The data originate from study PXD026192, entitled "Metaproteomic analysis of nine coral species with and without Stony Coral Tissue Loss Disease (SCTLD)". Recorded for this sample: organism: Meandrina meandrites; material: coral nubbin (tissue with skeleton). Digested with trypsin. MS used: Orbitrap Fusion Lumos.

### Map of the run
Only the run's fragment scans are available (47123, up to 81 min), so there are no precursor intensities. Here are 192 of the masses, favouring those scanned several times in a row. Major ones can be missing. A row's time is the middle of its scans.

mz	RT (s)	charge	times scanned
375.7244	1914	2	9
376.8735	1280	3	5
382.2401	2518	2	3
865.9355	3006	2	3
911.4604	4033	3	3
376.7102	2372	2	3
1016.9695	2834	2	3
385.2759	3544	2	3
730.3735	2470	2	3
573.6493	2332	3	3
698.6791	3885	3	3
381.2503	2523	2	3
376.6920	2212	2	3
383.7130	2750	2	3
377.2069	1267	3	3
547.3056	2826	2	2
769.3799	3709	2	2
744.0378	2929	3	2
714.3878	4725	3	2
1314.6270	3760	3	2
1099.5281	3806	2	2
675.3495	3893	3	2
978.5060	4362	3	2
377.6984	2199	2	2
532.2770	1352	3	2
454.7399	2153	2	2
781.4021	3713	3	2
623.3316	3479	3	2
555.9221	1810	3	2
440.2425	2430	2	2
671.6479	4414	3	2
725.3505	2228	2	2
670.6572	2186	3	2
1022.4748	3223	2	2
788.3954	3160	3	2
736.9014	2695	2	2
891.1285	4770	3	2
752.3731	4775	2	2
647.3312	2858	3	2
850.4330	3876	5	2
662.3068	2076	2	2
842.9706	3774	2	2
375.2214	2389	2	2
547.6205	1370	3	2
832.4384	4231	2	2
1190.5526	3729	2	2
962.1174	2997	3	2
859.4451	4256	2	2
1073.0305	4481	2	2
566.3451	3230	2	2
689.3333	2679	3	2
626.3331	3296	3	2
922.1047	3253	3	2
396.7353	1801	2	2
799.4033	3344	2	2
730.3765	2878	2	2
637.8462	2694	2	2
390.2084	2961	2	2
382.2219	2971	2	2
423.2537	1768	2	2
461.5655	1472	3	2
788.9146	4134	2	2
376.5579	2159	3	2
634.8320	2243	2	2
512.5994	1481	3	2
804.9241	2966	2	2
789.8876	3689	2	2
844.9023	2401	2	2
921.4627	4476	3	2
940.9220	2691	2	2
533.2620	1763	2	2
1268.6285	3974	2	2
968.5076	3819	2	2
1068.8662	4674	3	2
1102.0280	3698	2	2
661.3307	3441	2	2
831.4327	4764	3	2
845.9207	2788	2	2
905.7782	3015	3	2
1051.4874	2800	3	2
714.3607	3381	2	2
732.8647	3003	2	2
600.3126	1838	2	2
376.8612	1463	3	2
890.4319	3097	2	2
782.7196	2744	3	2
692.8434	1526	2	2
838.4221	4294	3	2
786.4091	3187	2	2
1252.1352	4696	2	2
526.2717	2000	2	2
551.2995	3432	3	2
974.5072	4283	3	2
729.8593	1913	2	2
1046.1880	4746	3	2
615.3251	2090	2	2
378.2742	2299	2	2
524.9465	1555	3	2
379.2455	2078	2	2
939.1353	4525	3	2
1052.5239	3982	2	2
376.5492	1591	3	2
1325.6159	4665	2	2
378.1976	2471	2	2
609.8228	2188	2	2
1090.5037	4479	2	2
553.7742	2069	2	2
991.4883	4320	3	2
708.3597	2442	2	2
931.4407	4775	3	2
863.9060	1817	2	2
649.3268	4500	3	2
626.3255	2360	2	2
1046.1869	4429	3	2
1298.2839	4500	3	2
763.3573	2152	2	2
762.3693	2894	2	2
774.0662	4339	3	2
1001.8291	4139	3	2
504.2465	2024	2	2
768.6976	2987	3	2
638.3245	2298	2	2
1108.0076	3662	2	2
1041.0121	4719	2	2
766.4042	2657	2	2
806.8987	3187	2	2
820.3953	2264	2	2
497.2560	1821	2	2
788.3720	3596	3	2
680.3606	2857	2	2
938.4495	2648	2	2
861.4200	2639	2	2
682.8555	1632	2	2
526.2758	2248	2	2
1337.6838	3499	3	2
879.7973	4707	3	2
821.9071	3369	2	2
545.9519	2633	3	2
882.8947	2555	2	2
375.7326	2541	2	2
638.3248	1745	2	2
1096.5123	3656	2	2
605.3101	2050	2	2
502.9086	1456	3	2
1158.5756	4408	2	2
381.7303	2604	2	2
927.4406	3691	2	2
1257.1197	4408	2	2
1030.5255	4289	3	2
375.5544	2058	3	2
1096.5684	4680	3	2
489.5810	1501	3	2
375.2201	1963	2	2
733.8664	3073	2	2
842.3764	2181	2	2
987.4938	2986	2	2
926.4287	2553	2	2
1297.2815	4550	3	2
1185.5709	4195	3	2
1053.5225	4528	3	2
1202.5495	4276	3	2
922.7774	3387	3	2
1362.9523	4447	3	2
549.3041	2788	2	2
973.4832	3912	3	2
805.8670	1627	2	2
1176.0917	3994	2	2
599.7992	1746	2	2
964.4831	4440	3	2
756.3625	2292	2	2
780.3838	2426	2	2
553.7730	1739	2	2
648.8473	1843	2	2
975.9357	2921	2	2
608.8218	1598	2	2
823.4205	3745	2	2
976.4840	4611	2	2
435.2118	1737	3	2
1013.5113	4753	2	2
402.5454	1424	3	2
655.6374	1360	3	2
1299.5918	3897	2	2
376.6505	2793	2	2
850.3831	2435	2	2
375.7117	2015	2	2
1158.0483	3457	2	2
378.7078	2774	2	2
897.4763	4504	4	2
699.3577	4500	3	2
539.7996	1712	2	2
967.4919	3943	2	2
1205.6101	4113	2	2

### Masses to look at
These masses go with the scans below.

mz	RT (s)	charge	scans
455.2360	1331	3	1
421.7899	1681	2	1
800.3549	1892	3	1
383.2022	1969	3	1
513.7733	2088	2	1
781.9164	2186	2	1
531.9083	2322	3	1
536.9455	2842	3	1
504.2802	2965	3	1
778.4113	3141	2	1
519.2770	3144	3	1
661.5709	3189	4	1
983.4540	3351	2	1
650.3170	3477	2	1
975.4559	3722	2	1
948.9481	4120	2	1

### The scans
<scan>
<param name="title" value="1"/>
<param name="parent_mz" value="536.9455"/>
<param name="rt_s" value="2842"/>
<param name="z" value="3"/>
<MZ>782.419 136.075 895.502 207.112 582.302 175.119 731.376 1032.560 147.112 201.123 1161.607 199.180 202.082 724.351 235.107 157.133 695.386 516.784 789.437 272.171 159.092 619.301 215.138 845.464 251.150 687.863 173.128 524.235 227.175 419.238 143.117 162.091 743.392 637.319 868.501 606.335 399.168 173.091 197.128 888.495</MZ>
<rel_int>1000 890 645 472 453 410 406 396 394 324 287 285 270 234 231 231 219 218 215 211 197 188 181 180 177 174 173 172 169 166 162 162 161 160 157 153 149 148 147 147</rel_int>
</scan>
Peptide call: FSNVEHLSIYFPR
Assignment confidence: very high
Ions assigned:
* 175.119 = y1
* 272.171 = y2
* 419.238 = y3
* 582.302 = y4
* 695.386 = y5
* 782.419 = y6
* 895.502 = y7
* 1032.560 = y8
* 516.784 = y8(2+)
* 1161.607 = y9
* 687.863 = y11(2+)
* 731.376 = y12(2+)
* 235.107 = b2
* 207.112 = a2
* 173.128 = int(LS-CO)
* 201.123 = int(LS)
* 202.082 = int(SN)
* 251.150 = int(HL)
* 136.075 = Imm-Y

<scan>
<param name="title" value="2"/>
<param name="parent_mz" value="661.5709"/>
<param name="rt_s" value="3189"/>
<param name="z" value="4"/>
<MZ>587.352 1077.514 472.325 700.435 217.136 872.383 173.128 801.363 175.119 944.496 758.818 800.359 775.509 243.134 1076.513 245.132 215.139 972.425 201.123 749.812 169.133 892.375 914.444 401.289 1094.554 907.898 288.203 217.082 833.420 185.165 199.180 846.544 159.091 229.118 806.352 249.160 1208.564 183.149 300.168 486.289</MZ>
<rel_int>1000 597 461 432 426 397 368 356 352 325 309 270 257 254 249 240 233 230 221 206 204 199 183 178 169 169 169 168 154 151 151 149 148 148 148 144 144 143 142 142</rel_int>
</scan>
Peptide call: IWYHYDQDHNGSIGGAELDALIR
Assignment confidence: high
Ions assigned:
* 175.119 = y1
* 288.203 = y2
* 401.289 = y3
* 472.325 = y4
* 587.352 = y5
* 700.435 = y6
* 300.168 = b2
* 758.818 = b12(2+)
* 872.383 = b15(2+)
* 907.898 = b16(2+)
* 972.425 = b17(2+)
* 749.812 = b12-H2O(2+)
* 806.352 = b13-H2O(2+)
* 173.128 = int(SI-CO)
* 201.123 = int(SI)
* 215.139 = int(EL-CO)
* 229.118 = int(LD)
* 243.134 = int(EL)
* 159.091 = Imm-W

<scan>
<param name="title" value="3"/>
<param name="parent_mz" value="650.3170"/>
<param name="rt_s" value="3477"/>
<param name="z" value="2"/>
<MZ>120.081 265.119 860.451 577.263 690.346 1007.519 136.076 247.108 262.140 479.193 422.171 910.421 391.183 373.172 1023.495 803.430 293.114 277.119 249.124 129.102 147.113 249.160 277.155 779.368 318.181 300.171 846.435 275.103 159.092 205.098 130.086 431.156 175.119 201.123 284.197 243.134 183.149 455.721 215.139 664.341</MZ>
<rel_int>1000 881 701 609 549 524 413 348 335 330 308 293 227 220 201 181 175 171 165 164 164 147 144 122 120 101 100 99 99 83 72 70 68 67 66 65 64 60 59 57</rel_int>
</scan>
Peptide call: EYFGLLWEDK
Assignment confidence: very high
Ions assigned:
* 147.113 = y1
* 262.140 = y2
* 391.183 = y3
* 577.263 = y4
* 690.346 = y5
* 803.430 = y6
* 860.451 = y7
* 1007.519 = y8
* 293.114 = b2
* 129.102 = y1-H2O
* 130.086 = y1-NH3
* 373.172 = y3-H2O
* 275.103 = b2-H2O
* 422.171 = b3-H2O
* 479.193 = b4-H2O
* 265.119 = a2
* 205.098 = int(FG)
* 284.197 = int(GLL)
* 300.171 = int(LW)
* 318.181 = int(FGL)
* 431.156 = int(WED)
* 120.081 = Imm-F
* 136.076 = Imm-Y
* 159.092 = Imm-W

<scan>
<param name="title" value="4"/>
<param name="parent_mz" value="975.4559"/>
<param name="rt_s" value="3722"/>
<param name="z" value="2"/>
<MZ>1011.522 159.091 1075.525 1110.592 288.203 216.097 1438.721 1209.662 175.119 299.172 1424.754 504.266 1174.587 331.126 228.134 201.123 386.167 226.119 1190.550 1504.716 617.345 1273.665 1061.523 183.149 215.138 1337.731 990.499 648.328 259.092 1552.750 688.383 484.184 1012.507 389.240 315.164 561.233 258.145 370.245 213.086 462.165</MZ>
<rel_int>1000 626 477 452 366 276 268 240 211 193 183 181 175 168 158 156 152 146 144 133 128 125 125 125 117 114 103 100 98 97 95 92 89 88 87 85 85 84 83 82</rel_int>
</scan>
Peptide call: SGADMSQVVPM[+15.9949]LEWDLR
Assignment confidence: high
Ions assigned:
* 175.119 = y1
* 288.203 = y2
* 1075.525 = y8
* 1174.587 = y9
* 1273.665 = y10
* 216.097 = b3
* 331.126 = b4
* 462.165 = b5
* 1011.522 = y8-CH4SO
* 1110.592 = y9-CH4SO
* 1209.662 = y10-CH4SO
* 1424.754 = y12-CH4SO
* 315.164 = int(SQV)
* 159.091 = Imm-W

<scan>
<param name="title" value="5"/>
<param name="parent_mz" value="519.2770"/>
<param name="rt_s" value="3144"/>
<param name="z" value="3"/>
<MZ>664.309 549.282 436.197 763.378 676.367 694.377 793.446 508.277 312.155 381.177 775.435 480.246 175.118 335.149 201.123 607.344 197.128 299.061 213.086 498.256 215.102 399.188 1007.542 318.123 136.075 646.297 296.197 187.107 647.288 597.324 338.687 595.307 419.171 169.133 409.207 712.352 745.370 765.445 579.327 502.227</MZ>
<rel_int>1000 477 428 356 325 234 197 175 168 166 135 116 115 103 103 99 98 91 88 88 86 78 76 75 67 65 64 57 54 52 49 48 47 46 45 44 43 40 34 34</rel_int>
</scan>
Peptide call: VPVPDVSVVDLTC[+57.0215]R
Assignment confidence: high
Ions assigned:
* 175.118 = y1
* 335.149 = y2
* 436.197 = y3
* 549.282 = y4
* 664.309 = y5
* 763.378 = y6
* 197.128 = b2
* 296.197 = b3
* 508.277 = b5
* 607.344 = b6
* 694.377 = b7
* 793.446 = b8
* 1007.542 = b10
* 318.123 = y2-NH3
* 419.171 = y3-NH3
* 646.297 = y5-H2O
* 647.288 = y5-NH3
* 745.370 = y6-H2O
* 676.367 = b7-H2O
* 775.435 = b8-H2O
* 169.133 = a2
* 765.445 = a8
* 187.107 = int(VS)
* 213.086 = int(PD)
* 215.102 = int(DV)
* 312.155 = int(VPD)
* 399.188 = int(PDVS)
* 409.207 = int(PVPD)
* 498.256 = int(PDVSV)
* 595.307 = int(PVPDVS)
* 597.324 = int(PDVSVV)

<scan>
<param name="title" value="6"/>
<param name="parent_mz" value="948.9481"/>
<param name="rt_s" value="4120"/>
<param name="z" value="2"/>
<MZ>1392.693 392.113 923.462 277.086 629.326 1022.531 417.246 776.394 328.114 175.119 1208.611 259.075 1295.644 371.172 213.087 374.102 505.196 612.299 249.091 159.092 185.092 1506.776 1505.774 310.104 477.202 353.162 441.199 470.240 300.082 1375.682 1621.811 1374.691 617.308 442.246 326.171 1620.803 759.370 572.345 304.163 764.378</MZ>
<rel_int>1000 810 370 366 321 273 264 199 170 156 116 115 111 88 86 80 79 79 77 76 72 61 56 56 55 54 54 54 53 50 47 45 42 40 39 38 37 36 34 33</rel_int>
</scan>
Peptide call: M[+15.9949]EDLPSWVFFPDVE[+14.0157]R
Assignment confidence: low
Competing matches: M[+15.9949]EDLPSWVFFPD[+14.0157]VER - very low
These differ only in where the modification sits.
Ions assigned (best match):
* 175.119 = y1
* 417.246 = y3
* 629.326 = y5
* 776.394 = y6
* 923.462 = y7
* 1022.531 = y8
* 1208.611 = y9
* 1295.644 = y10
* 1392.693 = y11
* 1505.774 = y12
* 1620.803 = y13
* 277.086 = b2
* 392.113 = b3
* 505.196 = b4
* 612.299 = y5-NH3
* 759.370 = y6-NH3
* 1374.691 = y11-H2O
* 213.087 = b2-CH4SO
* 259.075 = b2-H2O
* 328.114 = b3-CH4SO
* 374.102 = b3-H2O
* 441.199 = b4-CH4SO
* 249.091 = a2
* 477.202 = a4
* 185.092 = int(PS)
* 326.171 = int(DLP)
* 353.162 = int(PSW-H2O)
* 371.172 = int(PSW)
* 470.240 = int(PSWV)
* 617.308 = int(PSWVF)
* 764.378 = int(PSWVFF)
* 159.092 = Imm-W
* 1375.682 = y11-H2O+i
* 1506.776 = y12+i
* 1621.811 = y13+i

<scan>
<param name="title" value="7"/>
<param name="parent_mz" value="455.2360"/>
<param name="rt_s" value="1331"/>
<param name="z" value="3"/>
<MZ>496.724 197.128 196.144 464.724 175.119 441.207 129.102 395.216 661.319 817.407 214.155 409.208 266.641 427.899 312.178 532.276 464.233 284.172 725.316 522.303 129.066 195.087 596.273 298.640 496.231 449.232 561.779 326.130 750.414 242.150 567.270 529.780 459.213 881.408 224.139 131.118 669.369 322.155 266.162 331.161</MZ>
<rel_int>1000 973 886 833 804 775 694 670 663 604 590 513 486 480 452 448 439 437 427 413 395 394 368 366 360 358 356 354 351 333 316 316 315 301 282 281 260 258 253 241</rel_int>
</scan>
Peptide call: QILQGVEHM[+15.9949]HR
Assignment confidence: very high
Ions assigned:
* 175.119 = y1
* 312.178 = y2
* 459.213 = y3
* 596.273 = y4
* 298.640 = y4(2+)
* 725.316 = y5
* 881.408 = y7
* 441.207 = y7(2+)
* 561.779 = y9(2+)
* 242.150 = b2
* 395.216 = y3-CH4SO
* 532.276 = y4-CH4SO
* 266.641 = y4-CH4SO(2+)
* 661.319 = y5-CH4SO
* 817.407 = y7-CH4SO
* 409.208 = y7-CH4SO(2+)
* 496.231 = y8-H2O(2+)
* 496.724 = y8-NH3(2+)
* 529.780 = y9-CH4SO(2+)
* 224.139 = b2-H2O
* 522.303 = b5-H2O
* 750.414 = b7-H2O
* 214.155 = a2
* 449.232 = precursor-H2O(3+)

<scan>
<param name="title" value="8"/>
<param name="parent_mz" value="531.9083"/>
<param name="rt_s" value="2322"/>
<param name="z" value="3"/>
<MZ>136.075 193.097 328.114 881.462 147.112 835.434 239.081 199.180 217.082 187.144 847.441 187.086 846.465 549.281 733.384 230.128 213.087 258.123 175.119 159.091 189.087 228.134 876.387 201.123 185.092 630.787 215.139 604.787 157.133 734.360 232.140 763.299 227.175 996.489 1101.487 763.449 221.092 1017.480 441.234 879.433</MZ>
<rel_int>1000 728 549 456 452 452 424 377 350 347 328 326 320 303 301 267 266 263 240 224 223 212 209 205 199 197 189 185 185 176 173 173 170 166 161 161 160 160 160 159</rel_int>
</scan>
Peptide call: YTDIDFDKEEYR
Assignment confidence: low
Ions assigned:
* 175.119 = y1
* 1101.487 = y8
* 136.075 = Imm-Y

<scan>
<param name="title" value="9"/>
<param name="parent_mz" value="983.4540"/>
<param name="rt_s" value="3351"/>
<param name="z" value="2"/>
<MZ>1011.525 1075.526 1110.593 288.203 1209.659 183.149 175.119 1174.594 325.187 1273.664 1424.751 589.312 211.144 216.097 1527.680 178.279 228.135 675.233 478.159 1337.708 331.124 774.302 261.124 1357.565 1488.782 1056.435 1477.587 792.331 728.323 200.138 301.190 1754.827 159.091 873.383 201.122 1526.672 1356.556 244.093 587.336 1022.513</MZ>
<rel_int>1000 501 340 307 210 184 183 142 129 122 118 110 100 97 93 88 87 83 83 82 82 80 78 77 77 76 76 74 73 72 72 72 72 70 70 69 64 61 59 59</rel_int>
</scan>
Relative to scan 4, the neutral mass is about 16.00 Da heavier. Recurring here: scan 4's b3, b4, y1, y2, y8, y9 and y10. Shifted by that mass: that scan's b5 to 478.159.
Peptide call: SGADM[+15.9949]SQVVPM[+15.9949]LEWDLR
Assignment confidence: very high
Ions assigned:
* 175.119 = y1
* 288.203 = y2
* 589.312 = y4
* 1075.526 = y8
* 1174.594 = y9
* 1273.664 = y10
* 216.097 = b3
* 331.124 = b4
* 478.159 = b5
* 1011.525 = y8-CH4SO
* 1110.593 = y9-CH4SO
* 1209.659 = y10-CH4SO
* 1424.751 = y12-CH4SO
* 675.233 = b7-H2O
* 728.323 = b8-CH4SO
* 774.302 = b8-H2O
* 873.383 = b9-H2O
* 244.093 = int(GAD)
* 159.091 = Imm-W

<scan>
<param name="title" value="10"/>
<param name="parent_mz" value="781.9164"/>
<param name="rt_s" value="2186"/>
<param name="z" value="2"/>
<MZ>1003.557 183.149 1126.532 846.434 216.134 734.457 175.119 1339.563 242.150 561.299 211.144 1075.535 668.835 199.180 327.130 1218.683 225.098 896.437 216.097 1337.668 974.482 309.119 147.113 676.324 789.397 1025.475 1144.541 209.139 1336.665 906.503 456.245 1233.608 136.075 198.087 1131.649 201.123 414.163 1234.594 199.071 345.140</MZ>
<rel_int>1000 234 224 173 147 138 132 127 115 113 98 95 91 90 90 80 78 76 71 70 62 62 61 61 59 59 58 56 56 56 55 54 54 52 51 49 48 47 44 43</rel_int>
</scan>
Peptide call: ESQSKPGDFVLTVR
Assignment confidence: high
Ions assigned:
* 175.119 = y1
* 734.457 = y6
* 906.503 = y8
* 1003.557 = y9
* 1131.649 = y10
* 1218.683 = y11
* 345.140 = b3
* 199.071 = b2-H2O
* 327.130 = b3-H2O
* 414.163 = b4-H2O

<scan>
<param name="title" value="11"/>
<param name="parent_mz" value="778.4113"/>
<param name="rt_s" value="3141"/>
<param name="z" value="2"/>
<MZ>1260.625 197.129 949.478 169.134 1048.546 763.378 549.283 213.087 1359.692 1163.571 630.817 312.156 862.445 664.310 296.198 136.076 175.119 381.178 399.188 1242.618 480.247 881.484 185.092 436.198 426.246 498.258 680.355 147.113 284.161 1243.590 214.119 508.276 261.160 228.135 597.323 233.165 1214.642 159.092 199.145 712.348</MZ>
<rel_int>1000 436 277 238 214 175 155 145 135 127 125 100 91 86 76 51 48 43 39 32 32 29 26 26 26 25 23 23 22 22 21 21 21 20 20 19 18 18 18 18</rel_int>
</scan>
Same neutral mass as scan 5, at another charge and at about the same time. The peaks in common include scan 5's b2, b3, b5, y1, y3, y4, y5 and y6.
Peptide call: VPVPDVSVVDLTC[+57.0215]R
Assignment confidence: very high
Ions assigned:
* 175.119 = y1
* 436.198 = y3
* 549.283 = y4
* 664.310 = y5
* 763.378 = y6
* 862.445 = y7
* 949.478 = y8
* 1048.546 = y9
* 1163.571 = y10
* 1260.625 = y11
* 630.817 = y11(2+)
* 1359.692 = y12
* 680.355 = y12(2+)
* 197.129 = b2
* 296.198 = b3
* 508.276 = b5
* 1242.618 = y11-H2O
* 1243.590 = y11-NH3
* 169.134 = a2
* 185.092 = int(PD-CO)
* 199.145 = int(VV)
* 213.087 = int(PD)
* 312.156 = int(VPD)
* 399.188 = int(PDVS)
* 498.258 = int(PDVSV)
* 597.323 = int(PDVSVV)

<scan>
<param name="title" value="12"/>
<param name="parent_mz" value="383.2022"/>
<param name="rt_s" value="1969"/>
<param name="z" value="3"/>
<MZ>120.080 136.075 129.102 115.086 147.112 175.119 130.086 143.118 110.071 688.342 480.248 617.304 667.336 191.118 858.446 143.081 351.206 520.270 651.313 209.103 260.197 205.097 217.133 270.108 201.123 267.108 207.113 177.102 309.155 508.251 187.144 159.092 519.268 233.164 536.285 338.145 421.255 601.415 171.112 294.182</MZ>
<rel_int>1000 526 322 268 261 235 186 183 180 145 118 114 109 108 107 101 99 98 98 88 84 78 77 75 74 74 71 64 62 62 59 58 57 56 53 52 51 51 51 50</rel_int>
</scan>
Peptide call: AAFGLAHEGFK
Assignment confidence: very high
Ions assigned:
* 147.112 = y1
* 294.182 = y2
* 351.206 = y3
* 480.248 = y4
* 617.304 = y5
* 309.155 = y5(2+)
* 688.342 = y6
* 858.446 = y8
* 143.081 = b2
* 129.102 = y1-H2O
* 130.086 = y1-NH3
* 115.086 = a2
* 143.118 = int(GL-CO)
* 171.112 = int(GL)
* 177.102 = int(FG-CO)
* 205.097 = int(FG)
* 209.103 = int(AH)
* 267.108 = int(HE)
* 338.145 = int(AHE)
* 110.071 = Imm-H
* 120.080 = Imm-F

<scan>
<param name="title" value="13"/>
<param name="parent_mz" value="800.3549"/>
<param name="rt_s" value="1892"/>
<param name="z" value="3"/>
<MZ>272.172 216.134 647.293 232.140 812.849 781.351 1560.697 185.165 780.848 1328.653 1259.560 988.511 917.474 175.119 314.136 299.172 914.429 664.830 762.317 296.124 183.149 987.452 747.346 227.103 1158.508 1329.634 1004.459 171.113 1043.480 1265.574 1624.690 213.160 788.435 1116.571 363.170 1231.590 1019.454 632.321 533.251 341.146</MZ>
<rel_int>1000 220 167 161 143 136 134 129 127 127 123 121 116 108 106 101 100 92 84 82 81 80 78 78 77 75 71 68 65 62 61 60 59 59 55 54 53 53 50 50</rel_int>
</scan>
Peptide call: SKM[+15.9949]PESVPM[+15.9949]DNFNKDWNDGR
Assignment confidence: very high
Ions assigned:
* 175.119 = y1
* 232.140 = y2
* 647.293 = y5
* 762.317 = y6
* 1004.459 = y8
* 1265.574 = y10
* 1624.690 = y13
* 812.849 = y13(2+)
* 216.134 = b2
* 363.170 = b3
* 1019.454 = b9
* 780.848 = y13-CH4SO(2+)
* 299.172 = b3-CH4SO
* 296.124 = int(PES-H2O)
* 314.136 = int(PES)
* 781.351 = y13-CH4SO(2+)+i

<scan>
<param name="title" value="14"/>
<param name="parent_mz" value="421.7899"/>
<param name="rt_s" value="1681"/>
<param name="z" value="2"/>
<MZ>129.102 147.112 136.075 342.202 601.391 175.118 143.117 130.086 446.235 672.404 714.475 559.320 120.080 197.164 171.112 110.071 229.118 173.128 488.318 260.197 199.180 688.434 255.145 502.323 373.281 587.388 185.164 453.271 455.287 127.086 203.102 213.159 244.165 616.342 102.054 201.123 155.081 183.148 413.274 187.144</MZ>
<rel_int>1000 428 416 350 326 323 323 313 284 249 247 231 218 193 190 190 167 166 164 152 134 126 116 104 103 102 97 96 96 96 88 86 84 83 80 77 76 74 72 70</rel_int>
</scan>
Peptide call: KLVELLK
Assignment confidence: very low
Competing matches: KIVELLK - very low; KIDILLK - very low; KLVLEIK - very low
Ions assigned (best match):
* 147.112 = y1
* 260.197 = y2
* 373.281 = y3
* 502.323 = y4
* 601.391 = y5
* 714.475 = y6
* 129.102 = y1-H2O
* 130.086 = y1-NH3
* 453.271 = b4-NH3
* 413.274 = precursor-NH3(2+)
* 342.202 = int(LVE)
* 455.287 = int(LVEL)
* 102.054 = Imm-E

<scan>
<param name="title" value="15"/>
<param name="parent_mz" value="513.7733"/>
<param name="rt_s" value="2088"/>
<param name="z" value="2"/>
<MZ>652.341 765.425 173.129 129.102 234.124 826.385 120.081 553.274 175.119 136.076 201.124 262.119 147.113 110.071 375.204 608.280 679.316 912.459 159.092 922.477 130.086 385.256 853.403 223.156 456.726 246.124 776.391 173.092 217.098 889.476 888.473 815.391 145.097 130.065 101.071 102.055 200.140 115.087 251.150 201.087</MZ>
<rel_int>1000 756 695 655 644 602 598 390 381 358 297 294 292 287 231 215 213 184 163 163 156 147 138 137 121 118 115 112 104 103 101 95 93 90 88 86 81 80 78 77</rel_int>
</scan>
Peptide call: NFIVYTNR
Assignment confidence: high
Ions assigned:
* 175.119 = y1
* 553.274 = y4
* 652.341 = y5
* 765.425 = y6
* 262.119 = b2
* 375.204 = b3
* 234.124 = a2
* 120.081 = Imm-F
* 136.076 = Imm-Y

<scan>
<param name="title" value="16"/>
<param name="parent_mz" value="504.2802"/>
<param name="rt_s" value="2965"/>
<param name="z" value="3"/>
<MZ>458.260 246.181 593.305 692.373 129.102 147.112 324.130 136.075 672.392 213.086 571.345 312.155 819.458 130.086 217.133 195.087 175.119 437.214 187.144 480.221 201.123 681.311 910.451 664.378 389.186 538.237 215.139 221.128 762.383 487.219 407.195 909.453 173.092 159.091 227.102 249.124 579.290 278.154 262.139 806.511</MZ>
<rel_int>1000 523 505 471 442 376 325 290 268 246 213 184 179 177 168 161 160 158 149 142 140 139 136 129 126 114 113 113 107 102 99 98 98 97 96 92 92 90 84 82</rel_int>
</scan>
Peptide call: none found

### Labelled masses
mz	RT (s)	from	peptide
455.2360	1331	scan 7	QILQGVEHM[+15.9949]HR
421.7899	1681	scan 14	KLVELLK (only a guess)
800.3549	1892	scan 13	SKM[+15.9949]PESVPM[+15.9949]DNFNKDWNDGR
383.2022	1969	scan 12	AAFGLAHEGFK
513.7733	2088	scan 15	NFIVYTNR
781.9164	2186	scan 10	ESQSKPGDFVLTVR
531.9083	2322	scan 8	YTDIDFDKEEYR (only a guess)
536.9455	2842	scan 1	FSNVEHLSIYFPR
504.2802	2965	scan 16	unassigned
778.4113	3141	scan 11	VPVPDVSVVDLTC[+57.0215]R
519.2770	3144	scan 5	VPVPDVSVVDLTC[+57.0215]R
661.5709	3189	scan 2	IWYHYDQDHNGSIGGAELDALIR
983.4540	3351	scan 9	SGADM[+15.9949]SQVVPM[+15.9949]LEWDLR
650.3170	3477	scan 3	EYFGLLWEDK
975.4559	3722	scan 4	SGADMSQVVPM[+15.9949]LEWDLR
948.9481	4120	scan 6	M[+15.9949]EDLPSWVFFPDVE[+14.0157]R (uncertain)